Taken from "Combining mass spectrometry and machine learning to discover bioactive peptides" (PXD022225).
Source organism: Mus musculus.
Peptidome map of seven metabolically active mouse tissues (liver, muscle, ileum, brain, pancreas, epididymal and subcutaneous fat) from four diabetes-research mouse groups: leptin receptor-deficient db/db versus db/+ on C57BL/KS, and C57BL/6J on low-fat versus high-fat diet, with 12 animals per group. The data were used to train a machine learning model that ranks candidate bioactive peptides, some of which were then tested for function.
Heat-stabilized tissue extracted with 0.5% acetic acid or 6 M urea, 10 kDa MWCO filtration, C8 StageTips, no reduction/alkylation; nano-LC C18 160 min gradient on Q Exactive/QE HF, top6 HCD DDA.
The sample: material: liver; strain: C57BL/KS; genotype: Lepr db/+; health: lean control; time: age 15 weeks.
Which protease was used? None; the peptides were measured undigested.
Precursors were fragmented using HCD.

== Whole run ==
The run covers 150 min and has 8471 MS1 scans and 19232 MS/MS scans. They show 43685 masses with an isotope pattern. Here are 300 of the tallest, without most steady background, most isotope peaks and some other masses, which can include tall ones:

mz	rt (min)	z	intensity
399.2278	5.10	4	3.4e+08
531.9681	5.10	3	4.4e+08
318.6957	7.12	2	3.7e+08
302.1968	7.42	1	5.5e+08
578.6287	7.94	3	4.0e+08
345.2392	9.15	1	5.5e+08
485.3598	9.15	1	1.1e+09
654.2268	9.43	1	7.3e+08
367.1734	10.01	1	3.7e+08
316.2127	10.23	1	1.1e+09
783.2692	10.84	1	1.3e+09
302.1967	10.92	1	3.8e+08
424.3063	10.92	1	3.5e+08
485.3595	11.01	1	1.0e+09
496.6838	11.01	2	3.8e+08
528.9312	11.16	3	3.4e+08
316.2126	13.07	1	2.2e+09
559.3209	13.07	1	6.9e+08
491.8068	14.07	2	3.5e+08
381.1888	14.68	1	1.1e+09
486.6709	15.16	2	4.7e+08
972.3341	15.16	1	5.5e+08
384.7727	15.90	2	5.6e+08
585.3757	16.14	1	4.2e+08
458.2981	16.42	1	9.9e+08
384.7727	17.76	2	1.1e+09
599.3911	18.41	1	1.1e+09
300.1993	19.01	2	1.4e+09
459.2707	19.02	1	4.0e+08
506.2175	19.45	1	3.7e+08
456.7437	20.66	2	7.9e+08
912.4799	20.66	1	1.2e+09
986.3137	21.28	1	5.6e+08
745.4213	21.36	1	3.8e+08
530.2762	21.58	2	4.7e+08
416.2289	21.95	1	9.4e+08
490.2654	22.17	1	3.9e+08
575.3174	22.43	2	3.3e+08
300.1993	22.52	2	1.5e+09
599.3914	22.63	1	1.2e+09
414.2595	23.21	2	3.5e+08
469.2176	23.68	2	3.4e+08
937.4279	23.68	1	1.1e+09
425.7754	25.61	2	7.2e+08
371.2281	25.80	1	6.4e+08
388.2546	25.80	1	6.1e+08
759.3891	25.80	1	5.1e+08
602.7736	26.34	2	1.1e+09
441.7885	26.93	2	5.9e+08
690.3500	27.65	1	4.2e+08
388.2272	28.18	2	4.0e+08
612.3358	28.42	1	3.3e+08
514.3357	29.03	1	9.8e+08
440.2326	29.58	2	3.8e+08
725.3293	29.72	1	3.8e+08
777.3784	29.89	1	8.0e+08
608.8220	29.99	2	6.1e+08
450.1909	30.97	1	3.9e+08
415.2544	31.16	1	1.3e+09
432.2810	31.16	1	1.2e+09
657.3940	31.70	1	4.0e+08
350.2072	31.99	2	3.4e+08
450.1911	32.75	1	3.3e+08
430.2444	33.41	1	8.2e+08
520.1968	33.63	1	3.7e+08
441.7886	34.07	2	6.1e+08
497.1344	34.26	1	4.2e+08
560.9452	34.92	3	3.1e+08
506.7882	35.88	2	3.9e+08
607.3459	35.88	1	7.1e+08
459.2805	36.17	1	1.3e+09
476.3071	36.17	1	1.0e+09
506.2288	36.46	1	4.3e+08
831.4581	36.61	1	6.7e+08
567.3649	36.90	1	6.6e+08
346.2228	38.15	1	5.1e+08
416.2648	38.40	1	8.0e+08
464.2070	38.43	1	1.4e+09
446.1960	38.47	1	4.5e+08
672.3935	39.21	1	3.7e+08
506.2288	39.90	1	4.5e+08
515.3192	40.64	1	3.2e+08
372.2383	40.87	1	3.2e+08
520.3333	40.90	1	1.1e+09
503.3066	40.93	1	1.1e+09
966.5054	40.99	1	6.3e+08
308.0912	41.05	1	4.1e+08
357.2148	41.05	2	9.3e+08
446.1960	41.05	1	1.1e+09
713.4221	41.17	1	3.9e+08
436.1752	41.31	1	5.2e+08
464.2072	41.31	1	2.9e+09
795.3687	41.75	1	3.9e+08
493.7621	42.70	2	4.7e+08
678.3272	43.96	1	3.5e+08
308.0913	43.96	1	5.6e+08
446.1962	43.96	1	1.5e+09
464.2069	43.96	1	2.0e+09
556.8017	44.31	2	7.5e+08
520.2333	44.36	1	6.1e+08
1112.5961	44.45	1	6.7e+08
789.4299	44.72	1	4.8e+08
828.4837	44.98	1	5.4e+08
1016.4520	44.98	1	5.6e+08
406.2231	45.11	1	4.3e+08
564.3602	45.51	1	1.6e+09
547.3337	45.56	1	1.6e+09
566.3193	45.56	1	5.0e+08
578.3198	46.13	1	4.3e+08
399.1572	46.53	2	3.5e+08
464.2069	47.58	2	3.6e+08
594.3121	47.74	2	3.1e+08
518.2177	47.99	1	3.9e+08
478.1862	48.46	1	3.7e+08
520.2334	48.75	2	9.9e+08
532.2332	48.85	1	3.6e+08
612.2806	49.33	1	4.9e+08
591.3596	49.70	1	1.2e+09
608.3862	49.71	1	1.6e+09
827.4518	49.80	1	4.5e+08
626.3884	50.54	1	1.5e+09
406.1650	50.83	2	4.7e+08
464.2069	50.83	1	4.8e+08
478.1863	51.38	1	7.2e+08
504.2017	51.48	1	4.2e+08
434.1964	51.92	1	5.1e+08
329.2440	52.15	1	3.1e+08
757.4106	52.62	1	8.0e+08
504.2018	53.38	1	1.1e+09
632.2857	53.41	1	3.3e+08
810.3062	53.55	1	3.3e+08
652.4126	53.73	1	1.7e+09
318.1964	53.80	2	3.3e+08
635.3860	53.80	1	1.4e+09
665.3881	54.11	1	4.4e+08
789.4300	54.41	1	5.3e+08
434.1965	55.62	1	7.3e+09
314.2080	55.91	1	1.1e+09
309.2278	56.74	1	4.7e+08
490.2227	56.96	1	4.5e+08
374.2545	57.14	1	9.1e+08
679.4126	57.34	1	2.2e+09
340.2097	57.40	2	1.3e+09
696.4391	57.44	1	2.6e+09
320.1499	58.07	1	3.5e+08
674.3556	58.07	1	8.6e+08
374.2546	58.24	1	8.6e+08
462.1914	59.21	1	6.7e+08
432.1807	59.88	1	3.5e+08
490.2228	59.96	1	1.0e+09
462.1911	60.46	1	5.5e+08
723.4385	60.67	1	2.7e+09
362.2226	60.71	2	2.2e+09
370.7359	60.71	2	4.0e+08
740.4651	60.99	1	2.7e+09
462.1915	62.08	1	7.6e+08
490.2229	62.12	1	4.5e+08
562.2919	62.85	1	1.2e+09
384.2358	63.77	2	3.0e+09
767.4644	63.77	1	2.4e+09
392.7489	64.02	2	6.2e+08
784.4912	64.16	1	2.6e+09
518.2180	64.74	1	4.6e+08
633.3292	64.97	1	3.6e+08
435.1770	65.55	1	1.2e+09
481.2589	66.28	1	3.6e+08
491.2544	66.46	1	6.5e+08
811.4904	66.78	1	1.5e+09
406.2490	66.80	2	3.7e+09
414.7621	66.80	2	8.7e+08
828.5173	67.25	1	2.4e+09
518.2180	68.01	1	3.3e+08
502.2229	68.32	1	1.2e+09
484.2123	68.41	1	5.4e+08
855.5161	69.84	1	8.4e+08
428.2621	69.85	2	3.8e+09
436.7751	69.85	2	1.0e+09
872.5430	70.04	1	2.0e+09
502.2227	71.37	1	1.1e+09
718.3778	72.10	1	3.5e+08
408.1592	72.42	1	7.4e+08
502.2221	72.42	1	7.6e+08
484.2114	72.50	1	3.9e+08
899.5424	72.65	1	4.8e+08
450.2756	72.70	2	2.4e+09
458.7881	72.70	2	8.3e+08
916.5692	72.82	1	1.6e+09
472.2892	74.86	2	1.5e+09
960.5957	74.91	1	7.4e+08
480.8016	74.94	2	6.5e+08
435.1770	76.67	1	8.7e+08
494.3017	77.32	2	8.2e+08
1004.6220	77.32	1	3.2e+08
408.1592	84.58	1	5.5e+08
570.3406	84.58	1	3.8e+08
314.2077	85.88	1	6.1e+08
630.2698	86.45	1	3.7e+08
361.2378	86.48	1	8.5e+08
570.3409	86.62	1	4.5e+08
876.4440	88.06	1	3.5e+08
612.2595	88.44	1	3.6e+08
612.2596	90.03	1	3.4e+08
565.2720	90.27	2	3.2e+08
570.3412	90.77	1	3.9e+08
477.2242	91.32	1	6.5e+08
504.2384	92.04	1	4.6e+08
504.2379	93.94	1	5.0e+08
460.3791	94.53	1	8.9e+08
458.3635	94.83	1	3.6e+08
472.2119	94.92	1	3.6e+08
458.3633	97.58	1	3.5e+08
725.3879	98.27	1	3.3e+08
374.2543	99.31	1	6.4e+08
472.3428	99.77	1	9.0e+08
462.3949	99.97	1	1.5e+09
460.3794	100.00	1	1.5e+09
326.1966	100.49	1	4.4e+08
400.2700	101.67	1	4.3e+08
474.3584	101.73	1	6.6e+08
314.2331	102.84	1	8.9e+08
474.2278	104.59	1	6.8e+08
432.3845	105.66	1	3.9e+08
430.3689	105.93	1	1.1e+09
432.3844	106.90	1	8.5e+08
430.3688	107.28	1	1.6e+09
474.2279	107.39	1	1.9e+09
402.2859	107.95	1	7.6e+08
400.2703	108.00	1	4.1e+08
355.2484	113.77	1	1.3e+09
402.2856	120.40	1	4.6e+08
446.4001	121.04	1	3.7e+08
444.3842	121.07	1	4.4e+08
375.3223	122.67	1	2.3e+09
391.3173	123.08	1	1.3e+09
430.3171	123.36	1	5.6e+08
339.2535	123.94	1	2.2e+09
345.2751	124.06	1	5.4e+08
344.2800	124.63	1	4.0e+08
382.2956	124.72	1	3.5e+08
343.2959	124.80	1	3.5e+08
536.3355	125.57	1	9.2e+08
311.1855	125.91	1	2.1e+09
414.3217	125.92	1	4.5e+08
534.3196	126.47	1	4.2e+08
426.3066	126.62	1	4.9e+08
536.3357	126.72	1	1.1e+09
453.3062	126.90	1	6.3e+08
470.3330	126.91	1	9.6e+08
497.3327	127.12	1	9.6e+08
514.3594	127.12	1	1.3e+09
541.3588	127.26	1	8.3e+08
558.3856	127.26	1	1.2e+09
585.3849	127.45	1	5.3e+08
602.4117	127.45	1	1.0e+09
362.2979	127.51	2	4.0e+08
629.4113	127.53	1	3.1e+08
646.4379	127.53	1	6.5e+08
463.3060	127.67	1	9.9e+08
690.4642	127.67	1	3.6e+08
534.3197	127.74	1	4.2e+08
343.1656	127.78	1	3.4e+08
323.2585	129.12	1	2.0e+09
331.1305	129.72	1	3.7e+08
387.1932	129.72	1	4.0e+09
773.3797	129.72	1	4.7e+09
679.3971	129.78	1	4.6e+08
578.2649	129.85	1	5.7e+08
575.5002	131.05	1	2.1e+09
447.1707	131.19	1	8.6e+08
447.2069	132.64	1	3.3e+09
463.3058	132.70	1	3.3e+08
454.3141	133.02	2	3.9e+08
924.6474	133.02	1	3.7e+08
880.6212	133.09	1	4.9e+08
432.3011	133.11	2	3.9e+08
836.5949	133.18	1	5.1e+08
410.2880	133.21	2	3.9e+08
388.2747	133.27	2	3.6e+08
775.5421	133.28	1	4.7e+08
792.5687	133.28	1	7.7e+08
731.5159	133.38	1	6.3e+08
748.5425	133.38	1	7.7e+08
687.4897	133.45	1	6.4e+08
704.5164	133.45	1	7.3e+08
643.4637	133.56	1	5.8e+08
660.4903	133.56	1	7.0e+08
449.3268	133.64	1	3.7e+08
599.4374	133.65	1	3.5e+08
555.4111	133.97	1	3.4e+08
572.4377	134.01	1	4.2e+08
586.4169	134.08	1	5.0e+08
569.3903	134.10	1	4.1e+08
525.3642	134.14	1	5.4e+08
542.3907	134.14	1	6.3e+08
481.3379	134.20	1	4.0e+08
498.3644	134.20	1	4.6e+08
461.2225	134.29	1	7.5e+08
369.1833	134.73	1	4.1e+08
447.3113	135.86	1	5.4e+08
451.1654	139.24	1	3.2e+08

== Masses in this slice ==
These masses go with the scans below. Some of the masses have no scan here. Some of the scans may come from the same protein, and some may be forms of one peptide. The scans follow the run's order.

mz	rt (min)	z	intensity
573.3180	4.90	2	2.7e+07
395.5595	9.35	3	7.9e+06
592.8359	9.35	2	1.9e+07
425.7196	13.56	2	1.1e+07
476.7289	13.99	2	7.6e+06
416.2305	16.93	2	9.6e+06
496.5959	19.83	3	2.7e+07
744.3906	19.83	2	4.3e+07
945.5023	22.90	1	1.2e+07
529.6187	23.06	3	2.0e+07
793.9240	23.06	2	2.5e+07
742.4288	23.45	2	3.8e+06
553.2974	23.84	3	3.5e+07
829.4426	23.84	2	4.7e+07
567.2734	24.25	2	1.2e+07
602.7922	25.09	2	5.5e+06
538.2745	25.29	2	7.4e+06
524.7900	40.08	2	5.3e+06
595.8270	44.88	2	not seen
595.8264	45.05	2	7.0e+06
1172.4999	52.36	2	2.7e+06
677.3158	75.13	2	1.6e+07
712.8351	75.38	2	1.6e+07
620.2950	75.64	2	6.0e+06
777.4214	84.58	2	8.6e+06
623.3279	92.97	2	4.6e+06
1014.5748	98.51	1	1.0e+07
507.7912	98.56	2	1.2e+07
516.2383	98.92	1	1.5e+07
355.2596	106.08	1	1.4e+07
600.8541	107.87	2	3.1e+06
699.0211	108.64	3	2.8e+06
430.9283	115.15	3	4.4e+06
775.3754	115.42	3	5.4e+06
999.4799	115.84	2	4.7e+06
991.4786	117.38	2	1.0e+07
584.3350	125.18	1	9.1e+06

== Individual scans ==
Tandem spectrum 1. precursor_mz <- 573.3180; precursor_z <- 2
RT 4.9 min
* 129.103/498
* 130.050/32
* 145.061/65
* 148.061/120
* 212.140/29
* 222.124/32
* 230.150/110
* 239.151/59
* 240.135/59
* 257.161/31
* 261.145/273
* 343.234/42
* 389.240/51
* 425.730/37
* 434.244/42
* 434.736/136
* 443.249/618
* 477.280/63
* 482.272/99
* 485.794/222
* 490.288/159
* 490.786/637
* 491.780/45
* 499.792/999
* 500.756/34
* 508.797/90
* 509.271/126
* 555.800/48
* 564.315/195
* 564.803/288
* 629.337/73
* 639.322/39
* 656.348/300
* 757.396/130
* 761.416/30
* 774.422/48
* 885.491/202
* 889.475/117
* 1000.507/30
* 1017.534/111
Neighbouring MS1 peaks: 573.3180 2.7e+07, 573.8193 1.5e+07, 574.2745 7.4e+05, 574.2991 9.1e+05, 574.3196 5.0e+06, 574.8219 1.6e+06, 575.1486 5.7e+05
Fragment matches: {"148.061": "y(1) +E", "261.145": "y(2) +L", "389.240": "y(3) +K", "490.288": "y(4) +T", "761.416": "y(6) +RD", "889.475": "y(7) +Q", "1017.534": "y(8) +Q", "509.271": "y(8)^2", "257.161": "b(2) +KQ", "656.348": "b(5) +QRD", "757.396": "b(6) +T", "885.491": "b(7) +K", "443.249": "b(7)^2", "499.792": "b(8)^2 +L", "130.050": "y(1)-18", "1000.507": "y(8)-17", "500.756": "y(8)-17^2", "239.151": "b(2)-18", "240.135": "b(2)-17", "639.322": "b(5)-17", "434.244": "b(7)-18^2", "434.736": "b(7)-17^2", "490.786": "b(8)-18^2", "564.315": "precursor-18^2", "564.803": "precursor-17^2", "212.140": "internal-TK-18", "230.150": "internal-TK", "343.234": "internal-TKL"}
Candidates, best first:
#1 KQQRDTKLE	99%

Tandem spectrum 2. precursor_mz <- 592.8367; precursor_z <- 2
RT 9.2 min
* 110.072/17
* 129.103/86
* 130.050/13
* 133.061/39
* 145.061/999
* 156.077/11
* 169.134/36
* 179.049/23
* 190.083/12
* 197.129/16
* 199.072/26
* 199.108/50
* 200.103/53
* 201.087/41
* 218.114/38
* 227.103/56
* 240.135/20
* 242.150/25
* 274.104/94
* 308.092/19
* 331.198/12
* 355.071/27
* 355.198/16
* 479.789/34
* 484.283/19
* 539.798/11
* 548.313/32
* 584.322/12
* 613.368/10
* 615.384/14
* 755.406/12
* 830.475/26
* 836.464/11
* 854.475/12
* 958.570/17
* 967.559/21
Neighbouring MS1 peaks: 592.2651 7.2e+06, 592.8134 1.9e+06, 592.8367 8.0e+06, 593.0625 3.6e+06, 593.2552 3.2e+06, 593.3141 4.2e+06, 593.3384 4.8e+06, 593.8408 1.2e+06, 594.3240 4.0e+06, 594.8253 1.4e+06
Fragment matches: {"218.114": "y(2) +QA", "331.198": "y(3) +L", "615.384": "y(6) +GKV", "830.475": "y(8) +SQ", "958.570": "y(9) +K", "479.789": "y(9)^2", "227.103": "b(2) +PE", "355.198": "b(3) +K", "755.406": "b(7)", "854.475": "b(8) +V", "967.559": "b(9) +L", "484.283": "b(9)^2", "548.313": "b(10)^2 +Q", "200.103": "y(2)-18", "201.087": "y(2)-17", "836.464": "b(8)-18", "539.798": "b(10)-17^2", "199.108": "a(2)", "584.322": "precursor-17^2"}
Candidates, best first:
#1 PEKSQGKVLQA	99%

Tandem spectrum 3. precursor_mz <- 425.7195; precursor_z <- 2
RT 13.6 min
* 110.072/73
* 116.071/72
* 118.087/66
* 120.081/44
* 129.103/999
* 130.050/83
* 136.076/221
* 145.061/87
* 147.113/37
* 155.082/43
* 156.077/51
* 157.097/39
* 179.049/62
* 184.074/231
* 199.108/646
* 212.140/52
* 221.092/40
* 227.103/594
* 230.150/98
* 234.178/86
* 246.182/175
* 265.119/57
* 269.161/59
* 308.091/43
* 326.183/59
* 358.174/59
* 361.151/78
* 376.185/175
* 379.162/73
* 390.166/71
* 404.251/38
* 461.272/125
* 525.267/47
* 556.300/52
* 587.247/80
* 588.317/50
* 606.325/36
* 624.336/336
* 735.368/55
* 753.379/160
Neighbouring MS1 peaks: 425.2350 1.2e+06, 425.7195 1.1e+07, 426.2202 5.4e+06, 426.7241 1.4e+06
Fragment matches: {"118.087": "y(1) +V", "246.182": "y(2) +K", "404.251": "y(4) +GT", "461.272": "y(5) +G", "624.336": "y(6) +Y", "753.379": "y(7) +E", "227.103": "b(2) +PE", "390.166": "b(3) +Y", "606.325": "y(6)-18", "735.368": "y(7)-18", "587.247": "b(6)-18", "358.174": "b(7)-18^2", "199.108": "a(2)", "212.140": "internal-TK-18", "221.092": "internal-YG", "230.150": "internal-TK", "379.162": "internal-YGGT", "136.076": "immonium Y"}
Candidates, best first:
#1 PEYGGTKV	99%

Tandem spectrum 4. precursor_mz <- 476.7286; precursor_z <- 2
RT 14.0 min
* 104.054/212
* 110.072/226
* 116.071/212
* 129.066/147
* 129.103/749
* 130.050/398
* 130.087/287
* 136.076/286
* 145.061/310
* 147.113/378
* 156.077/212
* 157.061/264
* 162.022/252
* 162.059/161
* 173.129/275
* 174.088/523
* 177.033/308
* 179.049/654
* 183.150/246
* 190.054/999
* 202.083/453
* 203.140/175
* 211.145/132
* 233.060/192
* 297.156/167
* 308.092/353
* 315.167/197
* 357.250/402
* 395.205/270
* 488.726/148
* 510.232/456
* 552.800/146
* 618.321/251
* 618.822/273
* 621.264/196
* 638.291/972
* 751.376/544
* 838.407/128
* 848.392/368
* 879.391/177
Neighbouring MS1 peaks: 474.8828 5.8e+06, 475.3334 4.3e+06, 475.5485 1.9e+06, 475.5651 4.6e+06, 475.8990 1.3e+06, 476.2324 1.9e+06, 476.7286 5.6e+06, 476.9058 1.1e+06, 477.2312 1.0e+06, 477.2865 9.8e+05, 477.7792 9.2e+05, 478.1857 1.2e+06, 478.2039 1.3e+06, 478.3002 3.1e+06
Fragment matches: {"395.205": "y(3) +RYG", "510.232": "y(4) +D", "638.291": "y(5) +Q", "751.376": "y(6) +L", "838.407": "y(7) +S", "202.083": "b(2) +NS", "315.167": "b(3) +L", "621.264": "y(5)-17", "297.156": "b(3)-18", "174.088": "a(2)", "136.076": "immonium Y"}
Candidates, best first:
#1 NSLQDRYG	99%

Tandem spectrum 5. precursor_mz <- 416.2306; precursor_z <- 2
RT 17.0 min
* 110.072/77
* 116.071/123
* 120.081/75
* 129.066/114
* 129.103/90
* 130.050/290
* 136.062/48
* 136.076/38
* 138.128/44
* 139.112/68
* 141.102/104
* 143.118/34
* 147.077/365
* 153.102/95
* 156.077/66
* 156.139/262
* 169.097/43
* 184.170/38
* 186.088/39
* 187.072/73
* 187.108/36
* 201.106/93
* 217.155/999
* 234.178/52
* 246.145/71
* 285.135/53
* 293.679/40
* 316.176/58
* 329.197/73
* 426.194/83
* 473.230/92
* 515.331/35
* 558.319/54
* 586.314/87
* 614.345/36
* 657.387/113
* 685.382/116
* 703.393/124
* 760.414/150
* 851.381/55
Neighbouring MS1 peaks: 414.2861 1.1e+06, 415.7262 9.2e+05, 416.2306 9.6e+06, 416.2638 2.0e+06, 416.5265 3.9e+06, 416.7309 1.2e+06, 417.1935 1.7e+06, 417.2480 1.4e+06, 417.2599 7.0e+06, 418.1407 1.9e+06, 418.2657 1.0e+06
Fragment matches: {"147.077": "y(1) +Q", "246.145": "y(2) +V", "515.331": "y(4) +RI", "703.393": "y(6) +GM", "760.414": "y(7) +G", "129.066": "b(2) +AG", "186.088": "b(3) +G", "473.230": "b(5) +MR", "586.314": "b(6) +I", "685.382": "b(7) +V", "130.050": "y(1)-17", "558.319": "a(6)", "657.387": "a(7)"}
Candidates, best first:
#1 AGGMRIVQ	99%

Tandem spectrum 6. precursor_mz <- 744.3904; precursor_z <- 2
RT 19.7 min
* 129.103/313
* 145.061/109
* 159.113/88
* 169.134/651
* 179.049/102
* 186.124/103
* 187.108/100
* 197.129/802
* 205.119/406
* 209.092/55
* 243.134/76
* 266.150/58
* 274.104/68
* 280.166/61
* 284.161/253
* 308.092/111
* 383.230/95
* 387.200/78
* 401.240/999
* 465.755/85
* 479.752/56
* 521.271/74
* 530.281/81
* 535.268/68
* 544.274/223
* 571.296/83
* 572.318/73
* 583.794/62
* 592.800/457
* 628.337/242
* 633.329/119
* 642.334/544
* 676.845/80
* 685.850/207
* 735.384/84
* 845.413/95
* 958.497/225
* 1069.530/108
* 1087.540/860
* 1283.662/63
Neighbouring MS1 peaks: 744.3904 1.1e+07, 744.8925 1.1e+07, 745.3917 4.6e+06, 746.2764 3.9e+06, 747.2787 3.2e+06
Fragment matches: {"205.119": "y(2) +SV", "401.240": "y(4) +PV", "530.281": "y(5) +E", "145.061": "b(2) +GS", "387.200": "b(5) +GGK", "572.318": "b(7) +GK", "845.413": "b(10) +SGE", "958.497": "b(11) +I", "479.752": "b(11)^2", "1087.540": "b(12) +E", "544.274": "b(12)^2", "592.800": "b(13)^2 +P", "1283.662": "b(14) +V", "642.334": "b(14)^2", "685.850": "b(15)^2 +S", "187.108": "y(2)-18", "383.230": "y(4)-18", "1069.530": "b(12)-18", "535.268": "b(12)-18^2", "583.794": "b(13)-18^2", "633.329": "b(14)-18^2", "676.845": "b(15)-18^2", "735.384": "precursor-18^2", "169.134": "internal-PV-28", "186.124": "internal-GK", "197.129": "internal-PV", "243.134": "internal-EI", "266.150": "internal-PVS-18", "274.104": "internal-SGE", "284.161": "internal-PVS"}
Candidates, best first:
#1 GSGGKGKSGEIEPVSV	99%

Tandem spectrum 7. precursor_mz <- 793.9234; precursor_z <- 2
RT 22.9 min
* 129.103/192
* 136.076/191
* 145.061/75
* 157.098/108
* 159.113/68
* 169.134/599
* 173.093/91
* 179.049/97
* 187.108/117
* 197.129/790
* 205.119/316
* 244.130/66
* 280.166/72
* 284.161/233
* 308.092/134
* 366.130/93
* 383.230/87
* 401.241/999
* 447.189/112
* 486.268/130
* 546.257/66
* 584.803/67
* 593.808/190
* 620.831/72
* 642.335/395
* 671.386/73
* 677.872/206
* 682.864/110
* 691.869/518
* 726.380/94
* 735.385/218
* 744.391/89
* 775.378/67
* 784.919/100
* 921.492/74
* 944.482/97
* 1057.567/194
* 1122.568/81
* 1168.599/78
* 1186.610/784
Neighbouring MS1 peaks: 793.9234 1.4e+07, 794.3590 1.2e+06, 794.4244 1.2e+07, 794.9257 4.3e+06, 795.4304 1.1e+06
Against scan 6, the neutral mass is about 99.07 Da heavier. The peaks in common include scan 6's y(2) and y(4). Shifted by that mass: that scan's b(2) to 244.130 (b(3) here), b(5) to 486.268 (b(6) here), b(7) to 671.386 (b(8) here), b(10) to 944.482 (b(11) here), b(11) to 1057.567 (b(12) here).
Fragment matches: {"205.119": "y(2) +SV", "401.241": "y(4) +PV", "744.391": "y(16)^2", "157.098": "b(2) +VG", "244.130": "b(3) +S", "486.268": "b(6) +GGK", "671.386": "b(8) +GK", "944.482": "b(11) +SGE", "1057.567": "b(12) +I", "1186.610": "b(13) +E", "593.808": "b(13)^2", "642.335": "b(14)^2 +P", "691.869": "b(15)^2 +V", "735.385": "b(16)^2 +S", "187.108": "y(2)-18", "383.230": "y(4)-18", "1168.599": "b(13)-18", "584.803": "b(13)-18^2", "682.864": "b(15)-18^2", "726.380": "b(16)-18^2", "129.103": "a(2)", "784.919": "precursor-18^2", "145.061": "internal-GS", "169.134": "internal-PV-28", "197.129": "internal-PV", "284.161": "internal-PVS"}
Candidates, best first:
#1 VGSGGKGKSGEIEPVSV	99%

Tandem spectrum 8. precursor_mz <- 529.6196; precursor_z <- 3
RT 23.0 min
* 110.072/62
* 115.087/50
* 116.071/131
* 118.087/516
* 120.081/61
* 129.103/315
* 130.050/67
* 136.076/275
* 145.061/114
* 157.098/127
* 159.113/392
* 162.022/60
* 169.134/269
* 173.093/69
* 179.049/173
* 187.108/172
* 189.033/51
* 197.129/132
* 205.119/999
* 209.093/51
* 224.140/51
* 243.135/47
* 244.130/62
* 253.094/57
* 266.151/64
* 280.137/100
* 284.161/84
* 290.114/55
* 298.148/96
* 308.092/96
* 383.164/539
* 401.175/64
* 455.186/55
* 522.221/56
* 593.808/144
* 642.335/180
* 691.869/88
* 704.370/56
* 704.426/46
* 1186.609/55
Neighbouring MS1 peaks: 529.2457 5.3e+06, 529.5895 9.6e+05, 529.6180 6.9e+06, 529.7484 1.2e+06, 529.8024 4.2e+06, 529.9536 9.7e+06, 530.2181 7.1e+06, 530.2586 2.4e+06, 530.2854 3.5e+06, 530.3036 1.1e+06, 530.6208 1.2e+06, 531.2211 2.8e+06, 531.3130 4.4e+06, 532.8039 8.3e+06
Same neutral mass as scan 7, at another charge and at about the same time. The peaks in common include scan 7's b(2), b(3), b(13), b(13)^2, b(14)^2, b(15)^2 and y(2).
Fragment matches: {"118.087": "y(1) +V", "205.119": "y(2) +S", "157.098": "b(2) +VG", "244.130": "b(3) +S", "1186.609": "b(13)", "593.808": "b(13)^2", "642.335": "b(14)^2 +P", "691.869": "b(15)^2 +V", "187.108": "y(2)-18", "129.103": "a(2)", "145.061": "internal-GS", "169.134": "internal-PV-28", "197.129": "internal-PV", "243.135": "internal-EI", "266.151": "internal-PVS-18", "284.161": "internal-PVS"}
Candidates, best first:
#1 VGSGGKGKSGEIEPVSV	90%

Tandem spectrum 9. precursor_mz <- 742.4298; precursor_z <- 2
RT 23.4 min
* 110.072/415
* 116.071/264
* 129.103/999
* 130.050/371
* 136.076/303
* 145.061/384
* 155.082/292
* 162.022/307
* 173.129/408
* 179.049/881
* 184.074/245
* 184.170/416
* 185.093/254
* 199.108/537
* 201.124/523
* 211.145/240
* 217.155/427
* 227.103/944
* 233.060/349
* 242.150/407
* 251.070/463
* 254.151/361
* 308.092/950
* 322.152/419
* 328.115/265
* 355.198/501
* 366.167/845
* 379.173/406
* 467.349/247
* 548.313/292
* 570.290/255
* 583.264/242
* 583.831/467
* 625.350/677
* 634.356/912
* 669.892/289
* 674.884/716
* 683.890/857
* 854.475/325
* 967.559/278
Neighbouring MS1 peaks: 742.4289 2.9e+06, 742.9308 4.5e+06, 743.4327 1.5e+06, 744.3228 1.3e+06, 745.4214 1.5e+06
Relative to scan 2, this peptide measures about 299.19 Da heavier. Shared peaks include that scan's b(2), b(3), b(8), b(9) and b(10)^2.
Fragment matches: {"217.155": "y(2) +VV", "227.103": "b(2) +PE", "355.198": "b(3) +K", "570.290": "b(5) +SQ", "854.475": "b(8) +GKV", "967.559": "b(9) +L", "548.313": "b(10)^2 +Q", "583.831": "b(11)^2 +A", "634.356": "b(12)^2 +T", "683.890": "b(13)^2 +V", "625.350": "b(12)-18^2", "674.884": "b(13)-18^2", "199.108": "a(2)"}
Candidates, best first:
#1 PEKSQGKVLQATVV	99%

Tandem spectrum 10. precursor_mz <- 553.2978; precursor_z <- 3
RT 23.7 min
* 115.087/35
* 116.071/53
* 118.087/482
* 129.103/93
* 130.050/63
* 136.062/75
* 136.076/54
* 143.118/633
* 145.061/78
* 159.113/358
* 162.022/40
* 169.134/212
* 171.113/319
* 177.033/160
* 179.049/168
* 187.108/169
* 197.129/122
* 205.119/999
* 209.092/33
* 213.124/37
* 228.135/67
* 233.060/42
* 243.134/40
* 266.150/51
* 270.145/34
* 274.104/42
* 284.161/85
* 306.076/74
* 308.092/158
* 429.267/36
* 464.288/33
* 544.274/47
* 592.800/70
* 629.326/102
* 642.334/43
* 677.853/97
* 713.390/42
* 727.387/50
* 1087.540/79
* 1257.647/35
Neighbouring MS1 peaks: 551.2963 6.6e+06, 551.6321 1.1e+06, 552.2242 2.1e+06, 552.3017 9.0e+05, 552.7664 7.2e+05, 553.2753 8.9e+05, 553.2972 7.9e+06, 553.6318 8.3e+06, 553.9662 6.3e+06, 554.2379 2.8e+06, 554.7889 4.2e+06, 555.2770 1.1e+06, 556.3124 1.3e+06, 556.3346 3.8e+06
Against scan 8, this peptide measures about 71.03 Da heavier. Recurring here: that scan's y(1) and y(2). Shifted by that mass, divided by the ion's charge: that scan's b(2) to 228.135 (b(3) here), b(13) to 1257.647 (b(14) here), b(13)^2 to 629.326 (b(14)^2 here), b(14)^2 to 677.853 (b(15)^2 here), b(15)^2 to 727.387 (b(16)^2 here).
Fragment matches: {"118.087": "y(1) +V", "205.119": "y(2) +S", "171.113": "b(2) +AV", "228.135": "b(3) +G", "1257.647": "b(14)", "629.326": "b(14)^2", "677.853": "b(15)^2 +P", "727.387": "b(16)^2 +V", "187.108": "y(2)-18", "143.118": "a(2)", "145.061": "internal-GS", "169.134": "internal-PV-28", "197.129": "internal-PV", "243.134": "internal-EI", "266.150": "internal-PVS-18", "274.104": "internal-SGE", "284.161": "internal-PVS"}
Candidates, best first:
#1 AVGSGGKGKSGEIEPVSV	90%

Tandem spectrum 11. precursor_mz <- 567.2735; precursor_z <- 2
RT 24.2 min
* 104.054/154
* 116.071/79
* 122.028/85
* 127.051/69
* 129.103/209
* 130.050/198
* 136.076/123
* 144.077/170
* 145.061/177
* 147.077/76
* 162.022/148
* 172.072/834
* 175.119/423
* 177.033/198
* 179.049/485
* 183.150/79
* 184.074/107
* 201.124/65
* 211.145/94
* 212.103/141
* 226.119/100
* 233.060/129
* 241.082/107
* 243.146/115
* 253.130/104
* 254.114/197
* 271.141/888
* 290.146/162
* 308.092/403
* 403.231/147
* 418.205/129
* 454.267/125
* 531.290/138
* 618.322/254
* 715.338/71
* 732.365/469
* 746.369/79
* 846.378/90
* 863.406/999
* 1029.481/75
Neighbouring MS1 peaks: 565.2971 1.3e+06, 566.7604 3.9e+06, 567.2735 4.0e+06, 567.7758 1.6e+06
Fragment matches: {"175.119": "y(1) +R", "290.146": "y(2) +D", "418.205": "y(3) +Q", "531.290": "y(4) +L", "618.322": "y(5) +S", "732.365": "y(6) +N", "863.406": "y(7) +M", "172.072": "b(2) +NG", "271.141": "b(3) +V", "715.338": "y(6)-17", "846.378": "y(7)-17", "253.130": "b(3)-18", "254.114": "b(3)-17", "144.077": "a(2)", "243.146": "a(3)", "201.124": "internal-SL", "104.054": "immonium M"}
Candidates, best first:
#1 NGVMNSLQDR	99%

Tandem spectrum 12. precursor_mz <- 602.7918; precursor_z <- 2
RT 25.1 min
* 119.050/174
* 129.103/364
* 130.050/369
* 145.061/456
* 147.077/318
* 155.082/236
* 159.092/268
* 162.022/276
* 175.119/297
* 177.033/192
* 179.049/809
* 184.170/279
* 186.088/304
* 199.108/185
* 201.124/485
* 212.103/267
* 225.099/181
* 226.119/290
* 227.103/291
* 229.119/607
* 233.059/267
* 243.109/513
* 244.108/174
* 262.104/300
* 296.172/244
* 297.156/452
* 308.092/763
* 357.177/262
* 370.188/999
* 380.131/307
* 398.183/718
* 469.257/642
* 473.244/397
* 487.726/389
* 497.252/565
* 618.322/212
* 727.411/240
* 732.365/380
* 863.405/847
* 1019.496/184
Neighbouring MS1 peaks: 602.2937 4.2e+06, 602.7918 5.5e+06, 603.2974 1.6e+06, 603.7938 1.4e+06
Against scan 11, this peptide measures about 71.04 Da heavier. Recurring here: that scan's y(1), y(5), y(6) and y(7). Shifted by that mass: scan 11's b(2) to 243.109 (b(3) here).
Fragment matches: {"175.119": "y(1) +R", "618.322": "y(5)", "732.365": "y(6) +N", "863.405": "y(7) +M", "1019.496": "y(9) +GV", "186.088": "b(2) +AN", "243.109": "b(3) +G", "225.099": "b(3)-18"}
Candidates, best first:
#1 ANGVMNSLQDR	99%

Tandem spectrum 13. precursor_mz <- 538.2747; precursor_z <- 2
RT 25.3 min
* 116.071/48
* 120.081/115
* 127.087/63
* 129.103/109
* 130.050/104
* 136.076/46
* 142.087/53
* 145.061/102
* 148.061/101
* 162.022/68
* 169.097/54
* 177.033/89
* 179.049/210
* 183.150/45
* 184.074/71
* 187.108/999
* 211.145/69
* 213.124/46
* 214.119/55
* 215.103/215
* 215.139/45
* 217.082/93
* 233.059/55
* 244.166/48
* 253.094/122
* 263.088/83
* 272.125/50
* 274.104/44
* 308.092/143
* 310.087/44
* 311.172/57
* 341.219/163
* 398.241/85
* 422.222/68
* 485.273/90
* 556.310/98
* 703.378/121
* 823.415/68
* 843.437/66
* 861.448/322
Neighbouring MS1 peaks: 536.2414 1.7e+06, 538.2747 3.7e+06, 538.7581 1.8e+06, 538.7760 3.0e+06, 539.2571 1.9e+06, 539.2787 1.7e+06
Fragment matches: {"244.166": "y(2) +PK", "341.219": "y(3) +P", "398.241": "y(4) +G", "485.273": "y(5) +S", "556.310": "y(6) +A", "703.378": "y(7) +F", "861.448": "y(9) +GT", "215.103": "b(2) +DV", "272.125": "b(3) +G", "129.103": "y(1)-18", "843.437": "y(9)-18", "422.222": "y(9)-18^2", "187.108": "a(2)", "145.061": "internal-SG", "120.081": "immonium F"}
Candidates, best first:
#1 DVGTFASGPPK	99%

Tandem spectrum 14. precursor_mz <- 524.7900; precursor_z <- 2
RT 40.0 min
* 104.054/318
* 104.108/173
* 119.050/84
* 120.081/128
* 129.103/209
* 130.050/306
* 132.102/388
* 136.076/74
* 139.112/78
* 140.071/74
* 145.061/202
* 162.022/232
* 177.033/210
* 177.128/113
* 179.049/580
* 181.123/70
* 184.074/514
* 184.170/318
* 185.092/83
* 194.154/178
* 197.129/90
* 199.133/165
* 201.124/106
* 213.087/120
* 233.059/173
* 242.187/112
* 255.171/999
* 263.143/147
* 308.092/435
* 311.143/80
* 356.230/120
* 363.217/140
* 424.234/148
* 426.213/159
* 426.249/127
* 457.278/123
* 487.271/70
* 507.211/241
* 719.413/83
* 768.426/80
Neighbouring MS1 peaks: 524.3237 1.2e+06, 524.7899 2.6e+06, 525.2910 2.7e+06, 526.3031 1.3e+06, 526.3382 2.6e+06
Fragment matches: {"132.102": "y(1) +L", "263.143": "y(2) +M", "719.413": "y(7)", "213.087": "b(2)-18", "768.426": "b(8)-18", "104.054": "immonium M"}
Candidates, best first:
#1 ETVTKGGIML	80%

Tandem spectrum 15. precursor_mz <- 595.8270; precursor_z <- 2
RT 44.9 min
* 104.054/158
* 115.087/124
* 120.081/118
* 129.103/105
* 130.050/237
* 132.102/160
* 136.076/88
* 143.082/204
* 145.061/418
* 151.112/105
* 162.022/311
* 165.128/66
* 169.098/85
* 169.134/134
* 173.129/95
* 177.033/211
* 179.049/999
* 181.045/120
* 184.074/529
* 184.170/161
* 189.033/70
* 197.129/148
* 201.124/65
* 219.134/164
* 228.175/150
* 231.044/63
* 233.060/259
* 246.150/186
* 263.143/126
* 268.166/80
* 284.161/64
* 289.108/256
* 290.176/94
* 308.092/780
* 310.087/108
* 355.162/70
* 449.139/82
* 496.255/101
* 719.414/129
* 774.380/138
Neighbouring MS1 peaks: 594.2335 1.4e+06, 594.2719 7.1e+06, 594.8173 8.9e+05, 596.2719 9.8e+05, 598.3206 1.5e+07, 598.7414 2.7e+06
Fragment matches: {"132.102": "y(1) +L", "263.143": "y(2) +M", "719.414": "y(7)", "143.082": "b(2) +AA", "355.162": "b(4)-18", "115.087": "a(2)", "104.054": "immonium M"}
Candidates, best first:
#1 AAETVTKGGIML	90%

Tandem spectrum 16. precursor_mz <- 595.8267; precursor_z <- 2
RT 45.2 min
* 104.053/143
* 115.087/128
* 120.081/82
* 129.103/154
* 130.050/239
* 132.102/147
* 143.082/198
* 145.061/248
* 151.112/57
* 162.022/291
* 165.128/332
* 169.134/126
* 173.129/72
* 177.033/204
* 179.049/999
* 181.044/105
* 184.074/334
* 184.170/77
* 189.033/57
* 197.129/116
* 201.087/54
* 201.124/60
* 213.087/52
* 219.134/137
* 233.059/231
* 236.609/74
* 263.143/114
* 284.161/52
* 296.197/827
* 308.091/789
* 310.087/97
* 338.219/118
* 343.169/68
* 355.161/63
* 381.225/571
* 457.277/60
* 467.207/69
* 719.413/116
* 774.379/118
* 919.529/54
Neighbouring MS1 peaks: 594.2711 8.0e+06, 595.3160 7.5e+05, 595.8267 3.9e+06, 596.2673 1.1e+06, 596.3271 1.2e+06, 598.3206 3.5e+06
The same precursor as scan 15 and at about the same time. Recurring here: scan 15's b(2), y(1), y(2) and y(7).
Fragment matches: {"132.102": "y(1) +L", "263.143": "y(2) +M", "719.413": "y(7)", "919.529": "y(9) +TV", "143.082": "b(2) +AA", "355.161": "b(4)-18", "115.087": "a(2)", "104.053": "immonium M"}
Candidates, best first:
#1 AAETVTKGGIML	90%

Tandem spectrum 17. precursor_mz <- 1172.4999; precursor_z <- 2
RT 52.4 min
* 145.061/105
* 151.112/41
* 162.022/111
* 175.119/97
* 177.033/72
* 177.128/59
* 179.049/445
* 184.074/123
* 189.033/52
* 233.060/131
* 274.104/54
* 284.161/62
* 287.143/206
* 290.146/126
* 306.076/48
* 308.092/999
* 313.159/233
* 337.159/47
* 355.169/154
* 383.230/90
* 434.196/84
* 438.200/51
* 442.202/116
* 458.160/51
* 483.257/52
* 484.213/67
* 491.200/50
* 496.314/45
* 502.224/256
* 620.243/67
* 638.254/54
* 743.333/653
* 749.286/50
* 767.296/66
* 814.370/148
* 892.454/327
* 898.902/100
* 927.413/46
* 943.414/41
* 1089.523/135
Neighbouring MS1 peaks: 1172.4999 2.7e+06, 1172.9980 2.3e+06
Fragment matches: {"175.119": "y(1) +R", "290.146": "y(2) +D", "502.224": "y(4) +PD", "743.333": "y(7) +PGS", "814.370": "y(8) +A", "943.414": "y(9) +E", "898.902": "y(18)^2", "927.413": "y(19)^2 +G", "484.213": "y(4)-18", "274.104": "internal-GES", "438.200": "internal-PGPGE"}
Candidates, best first:
#1 (ac)-METSGPGPGESSELEAPGSPDDR	90%

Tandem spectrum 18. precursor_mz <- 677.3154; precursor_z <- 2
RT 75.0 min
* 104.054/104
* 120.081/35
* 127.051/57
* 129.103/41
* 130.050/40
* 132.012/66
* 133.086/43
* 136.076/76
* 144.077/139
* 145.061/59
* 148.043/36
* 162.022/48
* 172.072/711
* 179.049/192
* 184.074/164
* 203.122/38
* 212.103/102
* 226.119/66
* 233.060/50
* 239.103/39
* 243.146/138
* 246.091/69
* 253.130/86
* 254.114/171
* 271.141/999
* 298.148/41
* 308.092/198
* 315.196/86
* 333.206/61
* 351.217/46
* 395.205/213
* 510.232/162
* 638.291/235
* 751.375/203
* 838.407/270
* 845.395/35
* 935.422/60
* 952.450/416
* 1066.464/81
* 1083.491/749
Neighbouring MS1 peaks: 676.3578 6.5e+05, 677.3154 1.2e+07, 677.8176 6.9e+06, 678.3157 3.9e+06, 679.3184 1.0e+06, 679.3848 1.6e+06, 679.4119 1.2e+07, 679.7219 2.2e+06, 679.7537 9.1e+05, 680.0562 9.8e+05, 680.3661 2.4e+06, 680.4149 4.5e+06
Compared with scan 11, this peptide measures about 220.08 Da heavier. The peaks in common include scan 11's b(2) and b(3). Shifted by that mass: scan 11's y(1) to 395.205 (y(3) here), y(2) to 510.232 (y(4) here), y(3) to 638.291 (y(5) here), y(4) to 751.375 (y(6) here), y(5) to 838.407 (y(7) here).
Fragment matches: {"239.103": "y(2) +YG", "395.205": "y(3) +R", "510.232": "y(4) +D", "638.291": "y(5) +Q", "751.375": "y(6) +L", "838.407": "y(7) +S", "952.450": "y(8) +N", "1083.491": "y(9) +M", "172.072": "b(2) +NG", "271.141": "b(3) +V", "935.422": "y(8)-17", "1066.464": "y(9)-17", "253.130": "b(3)-18", "254.114": "b(3)-17", "144.077": "a(2)", "243.146": "a(3)", "246.091": "internal-MN", "104.054": "immonium M", "136.076": "immonium Y"}
Candidates, best first:
#1 NGVMNSLQDRYG	99%

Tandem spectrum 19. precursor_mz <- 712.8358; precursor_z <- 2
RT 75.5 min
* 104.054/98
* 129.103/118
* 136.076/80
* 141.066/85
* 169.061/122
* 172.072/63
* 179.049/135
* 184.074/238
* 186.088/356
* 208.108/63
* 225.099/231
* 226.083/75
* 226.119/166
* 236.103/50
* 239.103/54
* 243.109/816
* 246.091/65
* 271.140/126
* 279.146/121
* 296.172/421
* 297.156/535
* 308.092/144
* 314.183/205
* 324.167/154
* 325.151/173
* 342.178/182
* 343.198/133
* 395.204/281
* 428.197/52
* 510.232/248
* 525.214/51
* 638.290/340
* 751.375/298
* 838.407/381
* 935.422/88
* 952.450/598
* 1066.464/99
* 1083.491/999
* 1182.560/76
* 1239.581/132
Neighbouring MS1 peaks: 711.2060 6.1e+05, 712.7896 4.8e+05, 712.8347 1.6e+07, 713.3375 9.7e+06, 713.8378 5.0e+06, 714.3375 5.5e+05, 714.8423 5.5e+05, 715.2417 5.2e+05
Compared with scan 18, the neutral mass is about 71.04 Da heavier. Shared peaks include that scan's y(2), y(3), y(4), y(5), y(6), y(7), y(8) and y(9). Shifted by that mass: scan 18's b(2) to 243.109 (b(3) here), b(3) to 342.178 (b(4) here).
Fragment matches: {"239.103": "y(2) +YG", "395.204": "y(3) +R", "510.232": "y(4) +D", "638.290": "y(5) +Q", "751.375": "y(6) +L", "838.407": "y(7) +S", "952.450": "y(8) +N", "1083.491": "y(9) +M", "1182.560": "y(10) +V", "1239.581": "y(11) +G", "186.088": "b(2) +AN", "243.109": "b(3) +G", "342.178": "b(4) +V", "935.422": "y(8)-17", "1066.464": "y(9)-17", "169.061": "b(2)-17", "225.099": "b(3)-18", "226.083": "b(3)-17", "324.167": "b(4)-18", "325.151": "b(4)-17", "314.183": "a(4)", "172.072": "internal-NG", "246.091": "internal-MN", "271.140": "internal-NGV", "104.054": "immonium M", "136.076": "immonium Y"}
Candidates, best first:
#1 ANGVMNSLQDRYG	99%

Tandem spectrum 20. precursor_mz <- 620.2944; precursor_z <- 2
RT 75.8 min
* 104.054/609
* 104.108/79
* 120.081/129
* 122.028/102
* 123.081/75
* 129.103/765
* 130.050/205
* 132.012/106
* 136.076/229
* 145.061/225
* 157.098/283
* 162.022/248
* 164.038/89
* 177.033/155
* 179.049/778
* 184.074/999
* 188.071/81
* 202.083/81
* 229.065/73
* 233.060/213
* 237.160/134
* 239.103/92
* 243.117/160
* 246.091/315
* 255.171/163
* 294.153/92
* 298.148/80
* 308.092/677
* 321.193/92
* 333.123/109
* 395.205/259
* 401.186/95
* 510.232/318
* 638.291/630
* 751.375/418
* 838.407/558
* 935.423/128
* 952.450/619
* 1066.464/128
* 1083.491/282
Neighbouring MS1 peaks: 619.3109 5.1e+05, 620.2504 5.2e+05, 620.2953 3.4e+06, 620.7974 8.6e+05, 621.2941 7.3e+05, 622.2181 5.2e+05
Relative to scan 18, this peptide measures about 114.04 Da lighter. Recurring here: scan 18's y(2), y(3), y(4), y(5), y(6), y(7), y(8) and y(9). Moved by the same mass: that scan's b(3) to 157.098 (b(2) here).
Fragment matches: {"239.103": "y(2) +YG", "395.205": "y(3) +R", "510.232": "y(4) +D", "638.291": "y(5) +Q", "751.375": "y(6) +L", "838.407": "y(7) +S", "952.450": "y(8) +N", "1083.491": "y(9) +M", "157.098": "b(2) +GV", "935.423": "y(8)-17", "1066.464": "y(9)-17", "129.103": "a(2)", "184.074": "internal-NS-18", "202.083": "internal-NS", "246.091": "internal-MN", "333.123": "internal-MNS", "104.054": "immonium M", "136.076": "immonium Y"}
Candidates, best first:
#1 GVMNSLQDRYG	99%

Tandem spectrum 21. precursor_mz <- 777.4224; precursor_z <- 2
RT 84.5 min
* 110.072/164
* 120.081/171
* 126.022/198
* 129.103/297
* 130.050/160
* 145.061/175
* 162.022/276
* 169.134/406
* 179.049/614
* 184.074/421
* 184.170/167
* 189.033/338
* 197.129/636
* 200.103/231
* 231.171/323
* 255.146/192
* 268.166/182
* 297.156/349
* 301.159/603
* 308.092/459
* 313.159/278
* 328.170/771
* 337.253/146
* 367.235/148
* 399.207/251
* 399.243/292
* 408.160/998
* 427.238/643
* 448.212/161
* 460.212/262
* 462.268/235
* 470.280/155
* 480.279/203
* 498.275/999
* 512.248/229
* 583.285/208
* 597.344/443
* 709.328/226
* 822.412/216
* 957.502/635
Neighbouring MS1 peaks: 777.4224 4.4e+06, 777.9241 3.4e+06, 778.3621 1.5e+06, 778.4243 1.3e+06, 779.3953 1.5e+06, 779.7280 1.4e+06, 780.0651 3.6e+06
Fragment matches: {"231.171": "y(2) +LV", "957.502": "y(10)", "268.166": "b(3) +AVP", "367.235": "b(4) +V", "498.275": "b(5) +M", "597.344": "b(6) +V", "470.280": "a(5)"}
Candidates, best first:
#1 AVPVMVPAQSQAGSLV	90%

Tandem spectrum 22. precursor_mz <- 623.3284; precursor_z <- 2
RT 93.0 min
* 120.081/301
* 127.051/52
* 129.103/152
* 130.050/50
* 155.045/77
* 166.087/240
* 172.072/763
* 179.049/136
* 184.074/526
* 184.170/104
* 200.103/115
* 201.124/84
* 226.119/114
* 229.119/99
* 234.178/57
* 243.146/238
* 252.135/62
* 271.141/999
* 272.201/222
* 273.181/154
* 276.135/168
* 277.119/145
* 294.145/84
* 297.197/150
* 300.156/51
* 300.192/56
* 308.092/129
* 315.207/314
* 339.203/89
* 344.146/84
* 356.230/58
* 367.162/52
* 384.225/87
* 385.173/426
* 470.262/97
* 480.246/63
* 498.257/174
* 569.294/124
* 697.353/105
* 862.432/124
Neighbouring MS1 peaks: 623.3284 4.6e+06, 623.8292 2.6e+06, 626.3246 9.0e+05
Fragment matches: {"166.087": "y(1) +F", "294.145": "y(2) +Q", "862.432": "y(8)", "172.072": "b(2) +GN", "271.141": "b(3) +V", "384.225": "b(4) +L", "276.135": "y(2)-18", "277.119": "y(2)-17", "155.045": "b(2)-17", "243.146": "a(3)", "356.230": "a(4)", "200.103": "internal-AQ", "201.124": "internal-DI-28", "229.119": "internal-DI", "300.156": "internal-ADI", "385.173": "internal-PTAD", "498.257": "internal-PTADI", "569.294": "internal-PTADIA", "120.081": "immonium F"}
Candidates, best first:
#1 GNVLPTADIAQF	90%

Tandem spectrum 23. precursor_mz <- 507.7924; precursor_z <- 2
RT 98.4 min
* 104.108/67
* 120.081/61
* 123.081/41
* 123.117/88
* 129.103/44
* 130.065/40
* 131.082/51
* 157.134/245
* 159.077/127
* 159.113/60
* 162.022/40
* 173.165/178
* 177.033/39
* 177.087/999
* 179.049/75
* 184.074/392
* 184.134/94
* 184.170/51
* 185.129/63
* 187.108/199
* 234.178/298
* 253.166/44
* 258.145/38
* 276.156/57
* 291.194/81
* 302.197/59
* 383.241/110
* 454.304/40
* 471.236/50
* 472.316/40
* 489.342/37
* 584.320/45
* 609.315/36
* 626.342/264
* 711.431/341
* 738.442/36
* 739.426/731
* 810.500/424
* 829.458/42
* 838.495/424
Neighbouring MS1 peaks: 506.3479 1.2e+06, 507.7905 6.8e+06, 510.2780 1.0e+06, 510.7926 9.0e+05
Fragment matches: {"177.087": "y(2) +SA", "276.156": "y(3) +V", "383.241": "b(3) +(ac)-ALR", "626.342": "b(5) +WG", "739.426": "b(6) +I", "838.495": "b(7) +V", "159.077": "y(2)-18", "258.145": "y(3)-18", "609.315": "b(5)-17", "711.431": "a(6)", "810.500": "a(7)", "159.113": "internal-VS-28", "187.108": "internal-VS"}
Candidates, best first:
#1 (ac)-ALRWGIVSA	99%

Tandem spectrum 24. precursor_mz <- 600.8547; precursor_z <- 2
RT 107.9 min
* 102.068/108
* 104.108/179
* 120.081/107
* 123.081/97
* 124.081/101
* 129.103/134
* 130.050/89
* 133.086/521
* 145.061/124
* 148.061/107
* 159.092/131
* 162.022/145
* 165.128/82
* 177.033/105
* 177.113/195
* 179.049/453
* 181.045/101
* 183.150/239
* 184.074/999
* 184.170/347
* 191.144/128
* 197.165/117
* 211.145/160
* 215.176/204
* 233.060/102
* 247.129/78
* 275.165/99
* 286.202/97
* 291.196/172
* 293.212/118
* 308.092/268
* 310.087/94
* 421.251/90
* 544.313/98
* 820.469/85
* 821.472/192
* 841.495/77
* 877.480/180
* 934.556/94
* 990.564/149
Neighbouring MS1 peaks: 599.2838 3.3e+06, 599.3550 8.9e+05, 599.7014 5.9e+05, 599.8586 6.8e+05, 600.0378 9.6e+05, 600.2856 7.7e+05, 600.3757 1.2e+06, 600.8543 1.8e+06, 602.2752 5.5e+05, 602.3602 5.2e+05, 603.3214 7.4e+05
Fragment matches: {"148.061": "y(1) +E", "247.129": "y(2) +V", "877.480": "y(7)", "990.564": "y(8) +L", "544.313": "y(9)^2 +P", "211.145": "b(2) +LP", "841.495": "b(7)", "421.251": "b(7)^2", "130.050": "y(1)-18", "183.150": "a(2)", "120.081": "immonium F"}
Candidates, best first:
#1 LPLFDRVLVE	99%

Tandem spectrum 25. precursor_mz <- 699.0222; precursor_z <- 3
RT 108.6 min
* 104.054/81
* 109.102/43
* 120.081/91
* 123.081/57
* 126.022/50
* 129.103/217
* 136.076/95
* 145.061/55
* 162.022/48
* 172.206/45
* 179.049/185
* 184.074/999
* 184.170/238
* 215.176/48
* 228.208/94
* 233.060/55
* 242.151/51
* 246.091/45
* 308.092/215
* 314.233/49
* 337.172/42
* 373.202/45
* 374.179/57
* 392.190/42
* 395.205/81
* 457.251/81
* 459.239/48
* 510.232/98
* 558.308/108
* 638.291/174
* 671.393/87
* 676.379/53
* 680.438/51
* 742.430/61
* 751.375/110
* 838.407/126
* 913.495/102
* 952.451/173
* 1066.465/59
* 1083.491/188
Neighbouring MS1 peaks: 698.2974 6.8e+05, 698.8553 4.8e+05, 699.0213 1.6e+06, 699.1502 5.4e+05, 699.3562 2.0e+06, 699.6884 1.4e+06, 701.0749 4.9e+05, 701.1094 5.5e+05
Relative to scan 19, the neutral mass is about 670.39 Da heavier. Shared peaks include scan 19's y(3), y(4), y(5), y(6), y(7), y(8) and y(9). Moved by the same mass: that scan's b(3) to 913.495 (b(10) here).
Fragment matches: {"395.205": "y(3) +RYG", "510.232": "y(4) +D", "638.291": "y(5) +Q", "751.375": "y(6) +L", "838.407": "y(7) +S", "952.451": "y(8) +N", "1083.491": "y(9) +M", "459.239": "b(5)", "558.308": "b(6) +V", "671.393": "b(7) +L", "742.430": "b(8) +A", "913.495": "b(10) +NG", "457.251": "b(10)^2", "1066.465": "y(9)-17", "104.054": "immonium M", "136.076": "immonium Y"}
Candidates, best first:
#1 AGKMAVLANGVMNSLQDRYG	99%

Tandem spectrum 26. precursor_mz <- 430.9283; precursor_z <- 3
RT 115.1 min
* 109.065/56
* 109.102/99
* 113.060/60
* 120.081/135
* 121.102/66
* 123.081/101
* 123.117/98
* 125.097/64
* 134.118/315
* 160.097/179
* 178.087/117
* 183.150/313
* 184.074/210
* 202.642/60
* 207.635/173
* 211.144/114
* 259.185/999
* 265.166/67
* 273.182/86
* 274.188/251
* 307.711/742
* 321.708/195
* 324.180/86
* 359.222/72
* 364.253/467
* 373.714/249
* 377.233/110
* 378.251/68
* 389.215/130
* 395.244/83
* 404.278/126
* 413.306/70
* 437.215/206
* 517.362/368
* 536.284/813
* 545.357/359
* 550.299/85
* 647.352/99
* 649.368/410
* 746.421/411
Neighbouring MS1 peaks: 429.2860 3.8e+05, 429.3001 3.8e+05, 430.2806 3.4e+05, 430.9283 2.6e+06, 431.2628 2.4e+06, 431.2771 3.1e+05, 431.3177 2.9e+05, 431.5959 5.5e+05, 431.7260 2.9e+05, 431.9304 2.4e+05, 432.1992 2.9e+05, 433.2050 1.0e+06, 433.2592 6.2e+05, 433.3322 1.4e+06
Fragment matches: {"274.188": "y(2) +RV", "389.215": "y(3) +D", "536.284": "y(4) +F", "649.368": "y(5) +L", "746.421": "y(6) +P", "373.714": "y(6)^2", "545.357": "b(4)", "273.182": "b(4)^2", "321.708": "b(5)^2 +P", "378.251": "b(6)^2 +L", "207.635": "b(3)-18^2", "404.278": "a(3)", "517.362": "a(4)", "120.081": "immonium F"}
Candidates, best first:
#1 RKFLPLFDRV	98%

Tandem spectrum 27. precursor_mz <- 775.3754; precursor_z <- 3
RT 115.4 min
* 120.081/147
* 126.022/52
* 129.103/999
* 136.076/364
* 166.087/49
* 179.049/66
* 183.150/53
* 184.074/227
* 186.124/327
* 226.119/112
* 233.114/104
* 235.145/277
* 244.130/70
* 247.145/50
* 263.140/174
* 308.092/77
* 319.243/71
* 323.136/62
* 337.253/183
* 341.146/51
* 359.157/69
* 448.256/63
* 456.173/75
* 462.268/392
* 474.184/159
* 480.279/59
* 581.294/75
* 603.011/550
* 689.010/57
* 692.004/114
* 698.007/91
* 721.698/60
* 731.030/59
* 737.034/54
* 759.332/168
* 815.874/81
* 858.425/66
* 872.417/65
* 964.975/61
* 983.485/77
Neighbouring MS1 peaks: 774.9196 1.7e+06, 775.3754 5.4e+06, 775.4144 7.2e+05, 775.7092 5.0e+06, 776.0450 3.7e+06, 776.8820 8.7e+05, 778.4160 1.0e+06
Fragment matches: {"233.114": "y(2) +VD", "581.294": "y(5) +GKY", "983.485": "y(16)^2", "737.034": "y(18)^3 +DK", "359.157": "b(3) +DDK", "474.184": "b(4) +D", "759.332": "b(12)^2", "815.874": "b(13)^2 +I", "872.417": "b(14)^2 +L", "964.975": "b(16)^2 +GK", "341.146": "b(3)-18", "456.173": "b(4)-18", "448.256": "internal-GKYV", "462.268": "internal-LGKY", "120.081": "immonium F", "136.076": "immonium Y"}
Candidates, best first:
#1 DDKDYFLFRDSDILGKYVD	90%

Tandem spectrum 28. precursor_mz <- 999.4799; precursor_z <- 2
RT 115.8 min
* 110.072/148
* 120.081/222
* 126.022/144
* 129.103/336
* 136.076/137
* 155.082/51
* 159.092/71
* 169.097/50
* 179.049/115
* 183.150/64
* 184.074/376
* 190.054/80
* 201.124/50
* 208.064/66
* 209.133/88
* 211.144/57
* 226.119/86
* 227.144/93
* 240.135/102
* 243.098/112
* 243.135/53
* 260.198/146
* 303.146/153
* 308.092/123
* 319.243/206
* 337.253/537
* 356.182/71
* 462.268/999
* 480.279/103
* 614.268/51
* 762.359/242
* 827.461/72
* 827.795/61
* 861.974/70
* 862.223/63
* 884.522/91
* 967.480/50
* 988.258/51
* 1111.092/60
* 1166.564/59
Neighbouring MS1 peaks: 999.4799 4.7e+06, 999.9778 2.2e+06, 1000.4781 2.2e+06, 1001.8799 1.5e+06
Fragment matches: {"303.146": "y(2) +HF", "762.359": "y(6)", "1166.564": "y(10)", "190.054": "b(1) +(ac)-M(ox)", "614.268": "b(5)-18", "967.480": "precursor-64^2", "110.072": "immonium H", "120.081": "immonium F"}
Candidates, best first:
#1 (ac)-M(ox)QKDASLSGFLPSFQHF	90%

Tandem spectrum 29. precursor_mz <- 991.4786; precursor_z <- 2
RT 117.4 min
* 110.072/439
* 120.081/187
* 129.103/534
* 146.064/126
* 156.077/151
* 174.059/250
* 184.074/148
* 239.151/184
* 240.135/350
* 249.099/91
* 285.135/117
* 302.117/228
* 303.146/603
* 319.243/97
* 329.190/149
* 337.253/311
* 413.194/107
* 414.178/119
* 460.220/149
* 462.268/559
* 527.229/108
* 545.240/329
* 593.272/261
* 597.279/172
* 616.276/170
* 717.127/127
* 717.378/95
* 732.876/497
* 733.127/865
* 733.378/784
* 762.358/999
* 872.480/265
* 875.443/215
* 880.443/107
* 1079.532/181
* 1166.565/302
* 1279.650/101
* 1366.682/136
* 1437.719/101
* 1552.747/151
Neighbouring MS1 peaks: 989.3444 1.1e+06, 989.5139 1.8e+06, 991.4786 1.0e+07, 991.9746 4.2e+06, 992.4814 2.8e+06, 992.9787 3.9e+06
Compared with scan 28, the neutral mass is about 16.00 Da lighter. Recurring here: that scan's y(2), y(6) and y(10).
Fragment matches: {"303.146": "y(2) +HF", "762.358": "y(6)", "875.443": "y(7) +L", "1079.532": "y(9) +GF", "1166.565": "y(10) +S", "1279.650": "y(11) +L", "1366.682": "y(12) +S", "1437.719": "y(13) +A", "1552.747": "y(14) +D", "174.059": "b(1) +(ac)-M", "302.117": "b(2) +Q", "545.240": "b(4) +KD", "616.276": "b(5) +A", "285.135": "y(2)-18", "413.194": "y(3)-18", "414.178": "y(3)-17", "527.229": "b(4)-18", "146.064": "a(1)", "460.220": "internal-PSFQ", "597.279": "internal-PSFQH", "110.072": "immonium H", "120.081": "immonium F"}
Candidates, best first:
#1 (ac)-MQKDASLSGFLPSFQHF	99%

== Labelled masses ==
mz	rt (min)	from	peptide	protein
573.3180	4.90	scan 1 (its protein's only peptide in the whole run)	KQQRDTKLE	Gpi (rests on one peptide)
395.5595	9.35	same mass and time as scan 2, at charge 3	PEKSQGKVLQA	Hspe1
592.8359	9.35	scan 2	PEKSQGKVLQA	Hspe1
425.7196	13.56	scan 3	PEYGGTKV	Hspe1
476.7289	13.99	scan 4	NSLQDRYG	Arfgap2
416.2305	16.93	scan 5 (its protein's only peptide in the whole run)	AGGMRIVQ	Dap (rests on one peptide)
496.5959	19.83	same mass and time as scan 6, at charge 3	GSGGKGKSGEIEPVSV	Hspe1
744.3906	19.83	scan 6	GSGGKGKSGEIEPVSV	Hspe1
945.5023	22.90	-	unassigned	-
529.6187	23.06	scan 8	VGSGGKGKSGEIEPVSV	Hspe1
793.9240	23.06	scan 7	VGSGGKGKSGEIEPVSV	Hspe1
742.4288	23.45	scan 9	PEKSQGKVLQATVV	Hspe1
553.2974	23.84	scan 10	AVGSGGKGKSGEIEPVSV	Hspe1
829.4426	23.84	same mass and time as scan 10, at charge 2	AVGSGGKGKSGEIEPVSV	Hspe1
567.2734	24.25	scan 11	NGVMNSLQDR	Arfgap2
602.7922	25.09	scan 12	ANGVMNSLQDR	Arfgap2
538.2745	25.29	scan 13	DVGTFASGPPK	Arfgap2
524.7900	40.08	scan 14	ETVTKGGIML (uncertain)	Hspe1, if the peptide is right
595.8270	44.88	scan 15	AAETVTKGGIML	Hspe1
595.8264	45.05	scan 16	AAETVTKGGIML	Hspe1
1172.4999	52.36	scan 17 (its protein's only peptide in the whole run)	(ac)-METSGPGPGESSELEAPGSPDDR	Tmem242 (rests on one peptide)
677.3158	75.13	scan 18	NGVMNSLQDRYG	Arfgap2
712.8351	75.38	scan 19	ANGVMNSLQDRYG	Arfgap2
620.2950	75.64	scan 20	GVMNSLQDRYG	Arfgap2
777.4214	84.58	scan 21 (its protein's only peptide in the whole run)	AVPVMVPAQSQAGSLV	Esam (rests on one peptide)
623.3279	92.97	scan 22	GNVLPTADIAQF	Arfgap2
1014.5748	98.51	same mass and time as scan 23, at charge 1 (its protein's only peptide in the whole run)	(ac)-ALRWGIVSA	Dhdh (rests on one peptide)
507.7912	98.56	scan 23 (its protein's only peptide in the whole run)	(ac)-ALRWGIVSA	Dhdh (rests on one peptide)
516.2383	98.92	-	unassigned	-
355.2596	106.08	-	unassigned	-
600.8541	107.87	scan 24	LPLFDRVLVE	Hspe1
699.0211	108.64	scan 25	AGKMAVLANGVMNSLQDRYG	Arfgap2
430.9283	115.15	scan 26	RKFLPLFDRV	Hspe1
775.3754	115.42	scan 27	DDKDYFLFRDSDILGKYVD	Hspe1
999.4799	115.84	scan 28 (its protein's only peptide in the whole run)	(ac)-M(ox)QKDASLSGFLPSFQHF	Cth (rests on one peptide)
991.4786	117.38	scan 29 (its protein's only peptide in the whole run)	(ac)-MQKDASLSGFLPSFQHF	Cth (rests on one peptide)
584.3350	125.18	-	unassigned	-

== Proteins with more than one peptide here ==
- Scans 2, 3, 6, 7, 8, 9, 10, 15, 16, 24, 26 and 27: 10 peptides of 10 kDa heat shock protein, mitochondrial (Hspe1, Q64433). These scans cover residues 7-19, 22-65, 74-81 and 84-102 of its 102 residues. Scan 14 may belong here too.
- Scans 4, 11, 12, 13, 18, 19, 20, 22 and 25: 9 peptides of ADP-ribosylation factor GTPase-activating protein 2 (Arfgap2, Q99K28). These scans cover residues 346-356, 480-491 and 499-518 of its 520 residues.